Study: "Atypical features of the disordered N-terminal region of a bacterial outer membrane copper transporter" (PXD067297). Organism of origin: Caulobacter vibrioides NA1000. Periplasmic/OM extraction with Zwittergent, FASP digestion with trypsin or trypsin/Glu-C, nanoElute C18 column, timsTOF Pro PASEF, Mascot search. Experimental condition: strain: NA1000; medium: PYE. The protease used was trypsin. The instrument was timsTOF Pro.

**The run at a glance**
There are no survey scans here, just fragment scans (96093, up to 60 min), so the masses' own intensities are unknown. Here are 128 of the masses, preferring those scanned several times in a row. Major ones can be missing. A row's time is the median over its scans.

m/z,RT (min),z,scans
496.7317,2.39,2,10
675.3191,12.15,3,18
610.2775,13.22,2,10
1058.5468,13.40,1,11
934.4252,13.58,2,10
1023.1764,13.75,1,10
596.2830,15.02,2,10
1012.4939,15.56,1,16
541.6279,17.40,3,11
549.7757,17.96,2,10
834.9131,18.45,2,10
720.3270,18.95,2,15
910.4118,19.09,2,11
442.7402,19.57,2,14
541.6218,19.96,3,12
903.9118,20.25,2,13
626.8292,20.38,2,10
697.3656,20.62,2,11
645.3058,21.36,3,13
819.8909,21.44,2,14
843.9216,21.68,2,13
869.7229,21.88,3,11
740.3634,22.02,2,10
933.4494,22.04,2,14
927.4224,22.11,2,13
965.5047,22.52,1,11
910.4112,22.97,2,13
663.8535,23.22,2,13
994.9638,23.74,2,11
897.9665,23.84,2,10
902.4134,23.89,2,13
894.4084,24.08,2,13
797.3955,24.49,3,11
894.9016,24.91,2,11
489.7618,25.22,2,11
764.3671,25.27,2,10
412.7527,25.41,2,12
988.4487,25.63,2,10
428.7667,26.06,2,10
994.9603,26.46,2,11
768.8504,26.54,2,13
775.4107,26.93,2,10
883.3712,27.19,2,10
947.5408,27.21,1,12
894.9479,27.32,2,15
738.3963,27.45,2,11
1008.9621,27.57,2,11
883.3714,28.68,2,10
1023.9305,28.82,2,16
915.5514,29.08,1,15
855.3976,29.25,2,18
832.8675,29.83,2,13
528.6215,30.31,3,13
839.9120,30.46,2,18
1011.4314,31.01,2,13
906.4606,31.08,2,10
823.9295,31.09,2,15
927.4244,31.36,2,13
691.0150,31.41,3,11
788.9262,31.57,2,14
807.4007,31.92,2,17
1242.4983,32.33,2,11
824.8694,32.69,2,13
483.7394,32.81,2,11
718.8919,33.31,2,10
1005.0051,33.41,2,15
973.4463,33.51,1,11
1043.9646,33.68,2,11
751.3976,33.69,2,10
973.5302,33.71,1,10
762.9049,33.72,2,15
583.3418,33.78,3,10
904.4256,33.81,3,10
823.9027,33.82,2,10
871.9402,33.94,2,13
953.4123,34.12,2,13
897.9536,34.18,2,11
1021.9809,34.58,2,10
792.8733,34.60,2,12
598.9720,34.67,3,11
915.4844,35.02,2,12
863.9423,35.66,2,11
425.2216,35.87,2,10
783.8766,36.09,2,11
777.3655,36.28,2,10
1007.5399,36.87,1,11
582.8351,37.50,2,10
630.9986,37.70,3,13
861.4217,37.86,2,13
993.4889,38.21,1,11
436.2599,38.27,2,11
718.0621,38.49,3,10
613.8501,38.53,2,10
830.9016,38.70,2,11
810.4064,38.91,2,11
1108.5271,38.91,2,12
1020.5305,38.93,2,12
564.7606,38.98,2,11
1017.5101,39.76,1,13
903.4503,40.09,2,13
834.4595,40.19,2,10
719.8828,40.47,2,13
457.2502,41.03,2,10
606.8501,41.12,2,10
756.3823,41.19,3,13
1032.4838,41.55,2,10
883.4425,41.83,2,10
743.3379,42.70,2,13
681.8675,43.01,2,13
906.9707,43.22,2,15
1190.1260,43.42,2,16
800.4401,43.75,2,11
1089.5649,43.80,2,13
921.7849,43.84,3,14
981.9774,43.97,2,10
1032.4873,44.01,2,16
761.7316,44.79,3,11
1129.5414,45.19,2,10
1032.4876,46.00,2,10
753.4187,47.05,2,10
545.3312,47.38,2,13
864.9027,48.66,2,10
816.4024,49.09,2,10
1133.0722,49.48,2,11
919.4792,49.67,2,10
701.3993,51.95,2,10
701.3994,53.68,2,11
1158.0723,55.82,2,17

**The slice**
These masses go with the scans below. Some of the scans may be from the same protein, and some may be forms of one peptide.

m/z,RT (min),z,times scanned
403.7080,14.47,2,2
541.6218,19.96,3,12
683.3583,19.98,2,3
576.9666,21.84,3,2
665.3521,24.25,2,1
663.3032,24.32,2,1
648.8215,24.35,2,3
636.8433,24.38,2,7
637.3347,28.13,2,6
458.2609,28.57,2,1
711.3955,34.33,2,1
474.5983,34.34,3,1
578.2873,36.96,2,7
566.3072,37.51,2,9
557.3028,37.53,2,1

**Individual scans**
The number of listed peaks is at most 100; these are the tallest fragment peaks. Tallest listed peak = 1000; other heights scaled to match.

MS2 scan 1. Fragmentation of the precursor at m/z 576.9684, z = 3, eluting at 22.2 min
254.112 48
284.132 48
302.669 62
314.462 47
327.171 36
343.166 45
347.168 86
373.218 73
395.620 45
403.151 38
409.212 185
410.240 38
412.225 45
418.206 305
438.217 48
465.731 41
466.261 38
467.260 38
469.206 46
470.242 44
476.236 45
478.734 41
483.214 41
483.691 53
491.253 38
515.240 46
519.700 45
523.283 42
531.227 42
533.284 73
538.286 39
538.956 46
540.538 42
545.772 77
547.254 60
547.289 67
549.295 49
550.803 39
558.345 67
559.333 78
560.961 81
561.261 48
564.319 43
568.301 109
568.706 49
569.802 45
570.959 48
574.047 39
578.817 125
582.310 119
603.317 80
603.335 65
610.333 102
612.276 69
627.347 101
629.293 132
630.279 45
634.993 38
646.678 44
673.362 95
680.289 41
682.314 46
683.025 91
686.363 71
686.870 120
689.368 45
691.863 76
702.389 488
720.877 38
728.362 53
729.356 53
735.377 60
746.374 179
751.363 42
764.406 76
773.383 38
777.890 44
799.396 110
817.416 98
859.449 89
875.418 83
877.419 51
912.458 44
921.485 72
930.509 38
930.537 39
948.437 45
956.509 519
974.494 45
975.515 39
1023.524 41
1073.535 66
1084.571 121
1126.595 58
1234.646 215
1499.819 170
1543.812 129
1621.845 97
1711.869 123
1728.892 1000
Top hit: NDKGDVVALDVK(cam)AGDR
Confidence in the match: high
Alternatives: none
Fragment matches:
ion	m/z
y3	347.17
y7++	409.21
y4	418.21
y15+++	538.96
y10++	550.80
precursor-H2O+++	570.96
y5	603.32
b6	629.29
y13++	686.36
b13++	691.86
y6	702.39
b7	728.36
b15++	777.89
b8	799.40
y7	817.42
y8	930.51
b11	1126.60
y14	1499.82
precursor	1728.89

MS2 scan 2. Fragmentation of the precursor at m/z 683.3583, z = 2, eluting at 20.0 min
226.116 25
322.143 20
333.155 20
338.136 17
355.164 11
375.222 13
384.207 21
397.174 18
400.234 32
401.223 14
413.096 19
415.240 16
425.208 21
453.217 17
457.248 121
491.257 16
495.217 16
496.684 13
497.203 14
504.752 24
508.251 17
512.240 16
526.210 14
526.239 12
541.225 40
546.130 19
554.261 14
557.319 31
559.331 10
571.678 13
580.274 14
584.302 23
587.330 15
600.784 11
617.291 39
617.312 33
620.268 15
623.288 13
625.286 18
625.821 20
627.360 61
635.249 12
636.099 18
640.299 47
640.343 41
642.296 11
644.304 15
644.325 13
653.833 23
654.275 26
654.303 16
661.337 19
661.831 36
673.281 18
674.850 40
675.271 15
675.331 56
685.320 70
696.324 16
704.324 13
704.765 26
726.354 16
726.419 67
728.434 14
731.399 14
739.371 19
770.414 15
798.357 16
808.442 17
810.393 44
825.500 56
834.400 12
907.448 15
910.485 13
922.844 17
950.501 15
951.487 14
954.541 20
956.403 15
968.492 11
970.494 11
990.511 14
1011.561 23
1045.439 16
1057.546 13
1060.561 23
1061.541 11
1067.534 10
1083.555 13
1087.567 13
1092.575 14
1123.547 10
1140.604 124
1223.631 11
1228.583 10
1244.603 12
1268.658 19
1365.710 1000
Top hit: PQEGEVVAVGPGAR
Confidence in the match: very high
Alternatives: none
Fragment matches:
ion	m/z
b2	226.12
b3-NH3	338.14
b3	355.16
y4	400.23
y5	457.25
b5	541.23
y13-H2O++	625.82
y7	627.36
b6	640.30
precursor-NH3++	674.85
y8	726.42
b7	739.37
b8	810.39
y9	825.50
y10	954.54
y11	1011.56
y12	1140.60
y13	1268.66
precursor	1365.71

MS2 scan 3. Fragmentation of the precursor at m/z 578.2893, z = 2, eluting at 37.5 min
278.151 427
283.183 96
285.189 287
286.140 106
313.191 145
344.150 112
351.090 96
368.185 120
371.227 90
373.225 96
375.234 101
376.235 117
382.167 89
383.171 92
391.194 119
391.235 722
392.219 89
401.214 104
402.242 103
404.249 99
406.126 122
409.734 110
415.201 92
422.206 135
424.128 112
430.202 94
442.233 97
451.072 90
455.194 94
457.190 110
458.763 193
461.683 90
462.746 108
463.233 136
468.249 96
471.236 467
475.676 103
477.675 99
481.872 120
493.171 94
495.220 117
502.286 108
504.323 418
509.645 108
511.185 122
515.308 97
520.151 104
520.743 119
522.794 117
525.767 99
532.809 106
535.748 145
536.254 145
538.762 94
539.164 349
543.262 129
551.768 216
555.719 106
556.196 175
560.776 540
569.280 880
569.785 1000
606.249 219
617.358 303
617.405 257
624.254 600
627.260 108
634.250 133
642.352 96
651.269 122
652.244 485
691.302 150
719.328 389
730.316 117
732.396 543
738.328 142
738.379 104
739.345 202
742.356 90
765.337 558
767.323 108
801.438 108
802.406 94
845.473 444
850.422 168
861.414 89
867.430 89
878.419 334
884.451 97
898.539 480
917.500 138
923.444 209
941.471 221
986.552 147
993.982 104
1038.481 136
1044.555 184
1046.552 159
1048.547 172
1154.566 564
Top hit: VDGQDLLIMK, carrying an aluminium ion in place of three protons (+23.958 Da) at an undetermined site
Confidence in the match: high
Alternatives: none
Fragment matches:
ion	m/z
y2	278.15
y3-H2O	373.23
b4-H2O	382.17
y3	391.24
y8++	471.24
y4	504.32
b5	539.16
precursor-H2O++	569.28
precursor-H2O++ isotope	569.79
y5	617.41
a6	624.25
b6-H2O	634.25
b6	652.24
y6-H2O	738.38
b7	765.34
a8	850.42
y7-NH3	867.43
b8	878.42
y7	884.45
y8-H2O	923.44
y8	941.47
y9-H2O	1038.48

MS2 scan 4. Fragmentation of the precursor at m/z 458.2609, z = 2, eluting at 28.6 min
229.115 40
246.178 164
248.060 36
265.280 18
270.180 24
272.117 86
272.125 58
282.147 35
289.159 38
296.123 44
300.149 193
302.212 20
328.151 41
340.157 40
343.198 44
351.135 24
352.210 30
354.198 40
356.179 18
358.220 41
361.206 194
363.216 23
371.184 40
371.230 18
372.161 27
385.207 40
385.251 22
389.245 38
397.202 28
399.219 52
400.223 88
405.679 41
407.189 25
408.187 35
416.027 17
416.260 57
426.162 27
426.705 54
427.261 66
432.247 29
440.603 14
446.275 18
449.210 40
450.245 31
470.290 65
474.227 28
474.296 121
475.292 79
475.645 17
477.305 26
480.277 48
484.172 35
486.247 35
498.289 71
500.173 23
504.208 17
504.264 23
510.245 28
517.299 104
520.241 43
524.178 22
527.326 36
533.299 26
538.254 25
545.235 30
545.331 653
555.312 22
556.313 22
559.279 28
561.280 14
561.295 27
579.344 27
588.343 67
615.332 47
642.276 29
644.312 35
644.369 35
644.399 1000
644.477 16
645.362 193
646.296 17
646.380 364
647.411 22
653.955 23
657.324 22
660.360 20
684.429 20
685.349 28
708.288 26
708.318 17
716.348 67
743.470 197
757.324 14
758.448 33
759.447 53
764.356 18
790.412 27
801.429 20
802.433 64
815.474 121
Top hit: GDVVALDVK
Confidence in the match: very high
Alternatives: none
Fragment matches:
ion	m/z
y2	246.18
internal VVA	270.18
b3	272.13
y3-H2O	343.20
y3	361.21
internal DVVA	385.21
y4	474.30
y5-H2O	527.33
y5	545.33
b6	555.31
y6	644.40
y7	743.47

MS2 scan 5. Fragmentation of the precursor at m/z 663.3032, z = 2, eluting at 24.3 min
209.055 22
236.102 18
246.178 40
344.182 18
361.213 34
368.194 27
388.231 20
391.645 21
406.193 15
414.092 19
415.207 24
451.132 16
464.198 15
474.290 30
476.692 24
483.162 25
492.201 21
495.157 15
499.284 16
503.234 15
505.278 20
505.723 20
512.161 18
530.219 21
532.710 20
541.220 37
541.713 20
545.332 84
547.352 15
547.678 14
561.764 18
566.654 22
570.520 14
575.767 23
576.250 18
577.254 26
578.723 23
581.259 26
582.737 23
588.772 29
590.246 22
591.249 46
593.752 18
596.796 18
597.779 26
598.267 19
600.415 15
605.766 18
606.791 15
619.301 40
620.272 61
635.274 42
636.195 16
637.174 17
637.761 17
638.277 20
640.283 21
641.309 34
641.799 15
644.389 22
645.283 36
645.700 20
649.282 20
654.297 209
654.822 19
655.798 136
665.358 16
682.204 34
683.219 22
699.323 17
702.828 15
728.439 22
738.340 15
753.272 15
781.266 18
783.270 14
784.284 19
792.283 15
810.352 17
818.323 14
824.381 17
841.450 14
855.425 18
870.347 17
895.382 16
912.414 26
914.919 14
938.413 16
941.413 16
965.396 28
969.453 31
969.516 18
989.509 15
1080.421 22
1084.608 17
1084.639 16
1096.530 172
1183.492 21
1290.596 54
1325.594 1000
Compared with scan 4, the neutral mass is about 410.08 Da heavier. Recurring here: scan 4's y2, y3, y4, y5 and y6. Shifted by that mass: that scan's b3 to 682.20 (b6 here), b6 to 965.40 (b9 here).
Top hit: NDKGDVVALDVK, carrying an iron(III) ion in place of three protons (+52.911 Da) at an undetermined site
Confidence in the match: high
Alternatives: none
Fragment matches:
ion	m/z
y2	246.18
y3-NH3	344.18
y3	361.21
y4	474.29
y5	545.33
b11++	590.25
y6	644.39
precursor-H2O++	654.30
b6	682.20
a7	753.27
b7	781.27
b9	965.40
b10	1080.42
y10	1096.53
precursor	1325.59

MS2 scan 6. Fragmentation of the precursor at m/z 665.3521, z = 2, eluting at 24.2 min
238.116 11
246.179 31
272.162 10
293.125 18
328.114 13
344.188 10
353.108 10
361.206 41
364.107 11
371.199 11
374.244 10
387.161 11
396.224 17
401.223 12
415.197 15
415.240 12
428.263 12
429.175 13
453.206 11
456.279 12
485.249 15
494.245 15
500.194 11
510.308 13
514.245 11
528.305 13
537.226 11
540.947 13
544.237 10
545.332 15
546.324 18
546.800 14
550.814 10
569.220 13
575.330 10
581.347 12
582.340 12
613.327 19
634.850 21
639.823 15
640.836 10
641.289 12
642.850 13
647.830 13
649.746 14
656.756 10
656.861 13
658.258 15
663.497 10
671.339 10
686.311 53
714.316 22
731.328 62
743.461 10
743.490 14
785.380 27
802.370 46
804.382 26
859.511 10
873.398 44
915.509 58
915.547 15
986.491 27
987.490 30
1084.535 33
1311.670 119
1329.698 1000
Top hit: NDK(cam)GDVVALDVK
Confidence in the match: low
Alternatives: none
Fragment matches:
ion	m/z
y2	246.18
y3	361.21
b3	415.20
y4-H2O	456.28
b9++	485.25
y5-NH3	528.31
y5	545.33
y10++	550.81
b5-H2O	569.22
b6	686.31
y7	743.46
b7	785.38
y9	915.51
b10	1084.54
precursor	1329.70

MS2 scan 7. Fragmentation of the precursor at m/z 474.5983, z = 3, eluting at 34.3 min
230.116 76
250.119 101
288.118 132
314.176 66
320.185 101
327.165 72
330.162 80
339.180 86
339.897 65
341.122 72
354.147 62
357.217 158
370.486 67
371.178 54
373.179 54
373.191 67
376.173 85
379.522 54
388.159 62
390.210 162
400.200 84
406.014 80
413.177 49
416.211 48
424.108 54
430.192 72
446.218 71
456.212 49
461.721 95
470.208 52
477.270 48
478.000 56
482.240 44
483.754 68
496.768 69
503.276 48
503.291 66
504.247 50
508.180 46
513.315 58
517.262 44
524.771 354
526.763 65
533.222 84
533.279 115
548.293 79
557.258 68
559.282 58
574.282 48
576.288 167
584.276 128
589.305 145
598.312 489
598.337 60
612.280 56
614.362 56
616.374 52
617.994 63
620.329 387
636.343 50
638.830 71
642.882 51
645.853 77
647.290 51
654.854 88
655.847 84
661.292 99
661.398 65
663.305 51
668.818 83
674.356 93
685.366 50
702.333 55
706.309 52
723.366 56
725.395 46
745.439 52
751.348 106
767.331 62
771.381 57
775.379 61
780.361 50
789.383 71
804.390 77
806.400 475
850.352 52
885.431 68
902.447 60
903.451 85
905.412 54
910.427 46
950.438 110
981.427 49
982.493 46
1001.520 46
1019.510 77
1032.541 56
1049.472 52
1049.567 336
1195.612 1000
Top hit: ILFGK(cam)WSGTEVK
Confidence in the match: low
Alternatives: none
Fragment matches:
ion	m/z
internal GTE	288.12
y3-H2O	357.22
y9++	524.77
y10-H2O++	589.31
y10++	598.31
b5	616.37
y6	620.33
y11-H2O++	645.85
y11++	654.85
y7-NH3	789.38
y7	806.40
y10	1195.61

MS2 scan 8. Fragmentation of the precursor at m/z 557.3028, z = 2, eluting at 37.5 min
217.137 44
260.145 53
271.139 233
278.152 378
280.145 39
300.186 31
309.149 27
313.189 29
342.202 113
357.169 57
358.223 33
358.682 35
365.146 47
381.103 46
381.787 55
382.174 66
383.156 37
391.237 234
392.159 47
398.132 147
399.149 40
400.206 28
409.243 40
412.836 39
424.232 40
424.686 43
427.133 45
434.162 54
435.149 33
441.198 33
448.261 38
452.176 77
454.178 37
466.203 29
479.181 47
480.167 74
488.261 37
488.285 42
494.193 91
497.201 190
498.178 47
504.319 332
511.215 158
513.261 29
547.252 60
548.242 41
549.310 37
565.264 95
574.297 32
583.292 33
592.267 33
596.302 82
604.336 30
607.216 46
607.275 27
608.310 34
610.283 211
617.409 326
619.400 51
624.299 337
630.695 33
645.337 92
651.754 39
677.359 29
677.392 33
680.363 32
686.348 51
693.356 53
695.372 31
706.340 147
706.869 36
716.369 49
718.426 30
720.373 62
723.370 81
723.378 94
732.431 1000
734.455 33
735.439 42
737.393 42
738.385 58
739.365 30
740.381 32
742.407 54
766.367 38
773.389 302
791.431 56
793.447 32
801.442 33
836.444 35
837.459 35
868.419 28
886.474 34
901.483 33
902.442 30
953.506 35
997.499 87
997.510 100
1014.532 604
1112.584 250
Relative to scan 3, the neutral mass is about 41.97 Da lighter. Shared peaks include scan 3's y2, y3, y4 and y5. Shifted by that mass: that scan's b5 to 497.20, b6 to 610.28, b7 to 723.37, b8 to 836.44.
Top hit: VD(-h2o)GQDLLIMK
Confidence in the match: high
Alternatives: none
Fragment matches:
ion	m/z
y2-H2O	260.15
y2	278.15
internal DLL	342.20
b4-NH3	365.15
b4	382.17
y3	391.24
internal D(-h2o)GQD	398.13
b5-H2O	479.18
b5-NH3	480.17
b5	497.20
y4	504.32
b6-H2O	592.27
b6	610.28
y5	617.41
a7	695.37
b7-NH3	706.34
b7	723.37
y6	732.43
b8	836.44
y9-NH3	997.50
y9	1014.53

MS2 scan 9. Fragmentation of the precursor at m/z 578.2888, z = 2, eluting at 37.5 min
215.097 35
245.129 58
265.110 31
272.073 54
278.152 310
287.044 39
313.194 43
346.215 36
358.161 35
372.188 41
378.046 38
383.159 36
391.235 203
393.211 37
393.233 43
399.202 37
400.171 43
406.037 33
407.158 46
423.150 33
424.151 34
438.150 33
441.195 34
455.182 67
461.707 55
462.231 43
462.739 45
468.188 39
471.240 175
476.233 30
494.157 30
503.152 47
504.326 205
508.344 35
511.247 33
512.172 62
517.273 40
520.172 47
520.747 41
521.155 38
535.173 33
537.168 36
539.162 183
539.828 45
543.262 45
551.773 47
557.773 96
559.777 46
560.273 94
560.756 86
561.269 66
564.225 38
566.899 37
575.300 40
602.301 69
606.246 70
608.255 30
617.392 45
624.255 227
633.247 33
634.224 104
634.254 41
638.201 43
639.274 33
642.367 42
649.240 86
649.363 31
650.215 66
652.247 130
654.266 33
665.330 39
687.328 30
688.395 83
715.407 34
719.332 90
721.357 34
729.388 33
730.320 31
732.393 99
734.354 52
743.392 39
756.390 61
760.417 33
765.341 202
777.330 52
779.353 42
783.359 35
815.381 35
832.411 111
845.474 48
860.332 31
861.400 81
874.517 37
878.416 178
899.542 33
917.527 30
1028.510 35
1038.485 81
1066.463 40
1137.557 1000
The same precursor as scan 3 and at about the same time. Shared peaks include that scan's b5, b6, b7, b8, y2, y3, y4 and y8++.
Top hit: VDGQDLLIMK plus an aluminium ion in place of three protons (+23.958 Da), site not determined
Confidence in the match: high
Alternatives: none
Fragment matches:
ion	m/z
y2	278.15
b4-NH3	383.16
y3	391.24
y8-H2O++	462.23
y8++	471.24
y4	504.33
b5-H2O	521.16
b5	539.16
a6	624.26
b6	652.25
y6	756.39
b7	765.34
b8-NH3	861.40
b8	878.42
y9-H2O	1038.49

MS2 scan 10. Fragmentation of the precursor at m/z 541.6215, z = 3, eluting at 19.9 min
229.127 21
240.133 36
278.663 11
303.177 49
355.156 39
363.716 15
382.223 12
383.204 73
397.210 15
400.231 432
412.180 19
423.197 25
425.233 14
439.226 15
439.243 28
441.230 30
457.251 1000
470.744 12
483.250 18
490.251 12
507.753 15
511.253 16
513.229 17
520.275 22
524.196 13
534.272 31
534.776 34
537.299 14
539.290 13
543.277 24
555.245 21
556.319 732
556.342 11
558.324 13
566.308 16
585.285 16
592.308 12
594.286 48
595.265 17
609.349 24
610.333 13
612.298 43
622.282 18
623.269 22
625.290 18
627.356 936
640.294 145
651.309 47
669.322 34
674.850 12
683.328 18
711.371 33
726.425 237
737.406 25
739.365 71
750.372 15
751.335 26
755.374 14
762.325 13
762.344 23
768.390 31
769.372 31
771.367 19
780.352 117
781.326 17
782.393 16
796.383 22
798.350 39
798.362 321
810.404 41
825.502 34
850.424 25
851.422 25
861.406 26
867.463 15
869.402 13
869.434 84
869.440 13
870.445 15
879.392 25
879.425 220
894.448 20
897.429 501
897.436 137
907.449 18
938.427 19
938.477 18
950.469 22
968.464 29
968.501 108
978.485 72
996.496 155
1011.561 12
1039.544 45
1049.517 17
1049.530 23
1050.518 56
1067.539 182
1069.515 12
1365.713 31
Relative to scan 2, this peptide measures about 257.14 Da heavier. Recurring here: that scan's y4, y5, y7, y8 and y11. Moved by the same mass: that scan's b2 to 483.25 (b4 here), b3 to 612.30 (b5 here), b5 to 798.36 (b7 here), b6 to 897.43 (b8 here), b7 to 996.50 (b9 here).
Top hit: EKPQEGEVVAVGPGAR
Confidence in the match: very high
Alternatives: none
Fragment matches:
ion	m/z
y5++	229.13
b2-H2O	240.13
y6++	278.66
y3	303.18
y8++	363.72
y4-NH3	383.20
y4	400.23
internal PQEG	412.18
y5	457.25
b4	483.25
b10++	534.27
b10++ isotope	534.78
y6-NH3	539.29
y6	556.32
b5-H2O	594.29
y7-NH3	610.33
b5	612.30
y7	627.36
internal PQEGEV	640.29
b6-H2O	651.31
b6	669.32
y14-NH3++	674.85
y8	726.43
b7-H2O	780.35
b7	798.36
a8	869.43
b8-H2O	879.43
b8	897.43
a9	968.50
b9-H2O	978.49
b9	996.50
y11	1011.56
a10	1039.54
b10-H2O	1049.53
b10-NH3	1050.52
b10	1067.54
y14	1365.71

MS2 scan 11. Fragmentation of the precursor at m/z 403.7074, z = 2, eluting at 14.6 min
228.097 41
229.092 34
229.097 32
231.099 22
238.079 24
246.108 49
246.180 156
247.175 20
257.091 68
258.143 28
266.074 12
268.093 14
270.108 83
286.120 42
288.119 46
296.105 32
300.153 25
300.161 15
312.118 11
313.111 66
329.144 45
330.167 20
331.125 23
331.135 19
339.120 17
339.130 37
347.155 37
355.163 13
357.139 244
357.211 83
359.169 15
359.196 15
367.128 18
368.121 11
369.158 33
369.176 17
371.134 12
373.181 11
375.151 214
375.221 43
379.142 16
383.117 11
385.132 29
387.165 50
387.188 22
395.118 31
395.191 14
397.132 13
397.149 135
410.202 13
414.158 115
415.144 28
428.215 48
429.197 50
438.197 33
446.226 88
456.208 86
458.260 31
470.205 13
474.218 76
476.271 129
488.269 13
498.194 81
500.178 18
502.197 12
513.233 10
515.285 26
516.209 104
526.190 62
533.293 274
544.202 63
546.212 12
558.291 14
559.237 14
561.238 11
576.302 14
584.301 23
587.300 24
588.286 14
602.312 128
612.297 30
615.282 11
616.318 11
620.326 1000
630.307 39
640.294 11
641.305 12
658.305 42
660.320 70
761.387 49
Top hit: WSGTEVK
Confidence in the match: very high
Alternatives: none
Fragment matches:
ion	m/z
internal SGT-H2O	228.10
internal SGT	246.11
y2	246.18
y5-H2O++	258.14
internal GTE-H2O	270.11
internal GTE	288.12
internal TEV	330.17
b3	331.14
y3-H2O	357.21
internal SGTE	375.15
y3	375.22
internal GTEV	387.19
precursor-NH3++	395.19
y4-H2O	458.26
y4	476.27
y5-H2O	515.29
y5	533.29
b5	561.24
y6-H2O	602.31
y6	620.33

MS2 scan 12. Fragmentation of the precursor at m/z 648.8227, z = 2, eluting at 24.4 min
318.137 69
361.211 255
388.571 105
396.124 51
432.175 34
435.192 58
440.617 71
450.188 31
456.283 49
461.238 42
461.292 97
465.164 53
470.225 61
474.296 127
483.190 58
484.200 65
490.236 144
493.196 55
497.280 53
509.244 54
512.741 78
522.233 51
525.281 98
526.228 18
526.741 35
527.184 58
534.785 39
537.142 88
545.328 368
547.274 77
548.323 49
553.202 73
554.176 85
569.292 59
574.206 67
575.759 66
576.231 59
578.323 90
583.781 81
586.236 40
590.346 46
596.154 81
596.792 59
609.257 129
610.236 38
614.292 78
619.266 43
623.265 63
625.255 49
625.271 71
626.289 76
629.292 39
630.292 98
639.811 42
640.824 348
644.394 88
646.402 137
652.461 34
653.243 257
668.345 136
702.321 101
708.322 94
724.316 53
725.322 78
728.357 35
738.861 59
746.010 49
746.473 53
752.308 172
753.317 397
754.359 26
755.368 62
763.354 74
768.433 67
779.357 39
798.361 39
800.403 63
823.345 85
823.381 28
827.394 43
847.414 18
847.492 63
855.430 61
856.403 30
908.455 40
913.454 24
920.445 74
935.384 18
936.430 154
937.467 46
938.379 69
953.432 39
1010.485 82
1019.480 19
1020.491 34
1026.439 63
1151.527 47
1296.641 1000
Compared with scan 5, this peptide measures about 28.96 Da lighter. Shared peaks include scan 5's y3, y4, y5 and y6. Shifted by that mass, divided by the ion's charge: that scan's b6 to 653.24, b7 to 752.31, b9 to 936.43, b11++ to 575.76.
Top hit: NDKGDVVALDVK with an aluminium ion in place of three protons (+23.958 Da); the site is not settled
Confidence in the match: high
Alternatives: none
Fragment matches:
ion	m/z
y3	361.21
y4-H2O	456.28
y4	474.30
b10++	526.23
b5-NH3	537.14
y5	545.33
b5	554.18
b11++	575.76
precursor-H2O++	639.81
y6	644.39
b6	653.24
a7	724.32
b7	752.31
b8	823.35
b9	936.43

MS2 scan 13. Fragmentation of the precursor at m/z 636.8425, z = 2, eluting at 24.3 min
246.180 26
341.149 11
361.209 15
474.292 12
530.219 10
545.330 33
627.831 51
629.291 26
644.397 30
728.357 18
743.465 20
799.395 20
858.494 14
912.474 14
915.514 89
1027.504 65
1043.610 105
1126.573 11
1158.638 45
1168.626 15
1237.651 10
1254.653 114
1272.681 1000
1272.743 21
Against scan 12, this peptide measures about 23.96 Da lighter. Shared peaks include scan 12's y3, y4, y5 and y6. Moved by the same mass: scan 12's b5 to 530.22, b6 to 629.29, b7 to 728.36, b8 to 799.40, b9 to 912.47.
Top hit: NDKGDVVALDVK
Confidence in the match: very high
Alternatives: none
Fragment matches:
ion	m/z
y2	246.18
b3-NH3	341.15
y3	361.21
y4	474.29
b5	530.22
y5	545.33
b6	629.29
y6	644.40
b7	728.36
y7	743.47
b8	799.40
y8	858.49
b9	912.47
y9	915.51
b10	1027.50
y10	1043.61
b11	1126.57
y11	1158.64
precursor	1272.68

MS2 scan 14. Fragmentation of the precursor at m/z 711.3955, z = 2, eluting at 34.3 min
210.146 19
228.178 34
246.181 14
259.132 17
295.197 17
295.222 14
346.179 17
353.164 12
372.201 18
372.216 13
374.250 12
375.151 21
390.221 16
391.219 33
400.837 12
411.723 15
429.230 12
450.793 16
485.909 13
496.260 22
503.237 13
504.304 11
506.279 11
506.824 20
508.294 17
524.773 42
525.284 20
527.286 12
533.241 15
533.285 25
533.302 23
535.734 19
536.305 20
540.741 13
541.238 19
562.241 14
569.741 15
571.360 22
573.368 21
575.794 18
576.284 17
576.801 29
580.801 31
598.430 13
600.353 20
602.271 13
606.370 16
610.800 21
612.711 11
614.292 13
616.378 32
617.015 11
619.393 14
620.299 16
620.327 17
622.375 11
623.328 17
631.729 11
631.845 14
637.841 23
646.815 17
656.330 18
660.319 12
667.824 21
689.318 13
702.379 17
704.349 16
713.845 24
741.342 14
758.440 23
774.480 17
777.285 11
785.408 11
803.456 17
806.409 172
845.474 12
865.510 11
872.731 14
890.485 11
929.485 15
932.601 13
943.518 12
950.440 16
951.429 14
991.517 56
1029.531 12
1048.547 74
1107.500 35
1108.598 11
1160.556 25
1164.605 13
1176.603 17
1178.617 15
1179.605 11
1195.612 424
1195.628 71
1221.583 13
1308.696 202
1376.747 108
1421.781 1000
Relative to scan 11, this peptide measures about 615.38 Da heavier. The peaks in common include scan 11's y2, y5 and y6. Shifted by that mass: scan 11's b5 to 1176.60 (b10 here).
Top hit: ILFGK(cam)WSGTEVK
Confidence in the match: high
Alternatives: none
Fragment matches:
ion	m/z
y2	246.18
b3	374.25
internal SGTE	375.15
y8++	496.26
y9++	524.77
y5	533.29
b5	616.38
y6	620.33
precursor-H2O++	702.38
y7	806.41
b8-NH3	929.49
y8	991.52
y9	1048.55
b10	1176.60
y10	1195.61
y11	1308.70
precursor	1421.78

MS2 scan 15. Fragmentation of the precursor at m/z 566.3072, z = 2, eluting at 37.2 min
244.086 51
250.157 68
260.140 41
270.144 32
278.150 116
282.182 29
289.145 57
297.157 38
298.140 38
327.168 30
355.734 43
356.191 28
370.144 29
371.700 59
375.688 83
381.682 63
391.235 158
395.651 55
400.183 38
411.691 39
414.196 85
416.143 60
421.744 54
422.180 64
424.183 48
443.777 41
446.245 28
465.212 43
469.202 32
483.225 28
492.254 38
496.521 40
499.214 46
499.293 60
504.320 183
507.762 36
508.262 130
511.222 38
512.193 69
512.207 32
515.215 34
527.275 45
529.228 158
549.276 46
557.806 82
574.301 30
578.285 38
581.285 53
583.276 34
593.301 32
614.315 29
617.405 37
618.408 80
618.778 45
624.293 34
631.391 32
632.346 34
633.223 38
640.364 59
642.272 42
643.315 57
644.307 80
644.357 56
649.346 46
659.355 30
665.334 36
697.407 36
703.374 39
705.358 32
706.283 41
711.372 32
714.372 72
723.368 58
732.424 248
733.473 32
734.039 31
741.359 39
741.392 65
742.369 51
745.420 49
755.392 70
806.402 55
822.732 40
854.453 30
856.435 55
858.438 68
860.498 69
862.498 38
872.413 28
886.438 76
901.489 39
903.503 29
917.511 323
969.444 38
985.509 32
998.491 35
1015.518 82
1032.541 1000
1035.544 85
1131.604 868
Compared with scan 8, this peptide measures about 18.01 Da heavier. The peaks in common include that scan's y2, y3, y4, y5 and y6. Moved by the same mass: that scan's b4 to 400.18, b5 to 515.22, b7 to 741.39, b8 to 854.45, y9 to 1032.54.
Top hit: VDGQDLLIMK
Confidence in the match: very high
Alternatives: none
Fragment matches:
ion	m/z
y2	278.15
y3	391.24
b4	400.18
internal GQDL	414.20
internal DGQD	416.14
y7-H2O++	421.74
y4	504.32
y9-H2O++	507.76
y9-NH3++	508.26
b5	515.22
y5	617.41
b7-H2O	723.37
y6	732.42
b7	741.39
b8	854.45
y7	860.50
y8	917.51
b9	985.51
y9-NH3	1015.52
y9	1032.54
precursor	1131.60

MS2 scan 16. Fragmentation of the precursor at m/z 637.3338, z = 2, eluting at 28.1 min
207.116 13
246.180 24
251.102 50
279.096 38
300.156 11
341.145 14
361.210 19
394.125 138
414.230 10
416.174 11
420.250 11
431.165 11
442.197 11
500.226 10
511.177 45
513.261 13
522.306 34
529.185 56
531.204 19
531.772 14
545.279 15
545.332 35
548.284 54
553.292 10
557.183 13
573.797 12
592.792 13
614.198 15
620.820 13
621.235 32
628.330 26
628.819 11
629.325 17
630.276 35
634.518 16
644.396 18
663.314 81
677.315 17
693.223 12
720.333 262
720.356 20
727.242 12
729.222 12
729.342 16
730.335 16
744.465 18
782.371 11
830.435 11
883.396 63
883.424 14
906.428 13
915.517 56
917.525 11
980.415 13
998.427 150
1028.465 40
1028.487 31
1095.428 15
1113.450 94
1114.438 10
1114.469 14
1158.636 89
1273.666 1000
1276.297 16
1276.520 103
Relative to scan 13, this peptide measures about 0.98 Da heavier. Recurring here: that scan's y2, y3, y5, y6, y9 and y11. Shifted by that mass: scan 13's b5 to 531.20, b6 to 630.28, b7 to 729.34, b10 to 1028.49.
Top hit: N(deam)DKGDVVALDVK
Confidence in the match: high
Alternatives: none
Fragment matches:
ion	m/z
y2	246.18
b3-H2O	341.15
y3	361.21
b4	416.17
y10++	522.31
b5	531.20
y5	545.33
precursor-H2O++	628.33
precursor-NH3++	628.82
b6	630.28
y6	644.40
b7	729.34
b8-H2O	782.37
y9	915.52
b10	1028.49
y11	1158.64
precursor	1273.67

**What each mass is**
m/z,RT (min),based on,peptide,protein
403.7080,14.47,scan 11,WSGTEVK,groES
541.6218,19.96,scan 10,EKPQEGEVVAVGPGAR,groES
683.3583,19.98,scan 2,PQEGEVVAVGPGAR,groES
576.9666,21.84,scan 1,NDKGDVVALDVK(cam)AGDR,groES
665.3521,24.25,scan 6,NDK(cam)GDVVALDVK (only a guess),"groES, if the peptide is right"
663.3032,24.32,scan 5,NDKGDVVALDVK with an iron(III) ion in place of three protons (+52.911 Da) (unlocalised),groES
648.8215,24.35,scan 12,"NDKGDVVALDVK and an aluminium ion in place of three protons (+23.958 Da), position not fixed by the fragments",groES
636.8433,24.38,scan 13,NDKGDVVALDVK,groES
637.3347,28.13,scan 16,N(deam)DKGDVVALDVK,groES
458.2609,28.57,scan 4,GDVVALDVK,groES
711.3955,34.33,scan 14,ILFGK(cam)WSGTEVK,groES
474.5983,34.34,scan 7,ILFGK(cam)WSGTEVK (only a guess),"groES, if the peptide is right"
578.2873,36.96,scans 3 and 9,VDGQDLLIMK with an aluminium ion in place of three protons (+23.958 Da); the site is not settled,groES
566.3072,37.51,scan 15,VDGQDLLIMK,groES
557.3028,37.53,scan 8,VD(-h2o)GQDLLIMK,groES

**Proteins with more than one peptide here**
- Scans 1, 2, 3, 4, 5, 8, 9, 10, 11, 12, 13, 14, 15 and 16: 8 peptides of Co-chaperonin GroES (groES, B8H164). These scans cover residues 33-86 of its 96 residues. Scans 6 and 7 may belong here too.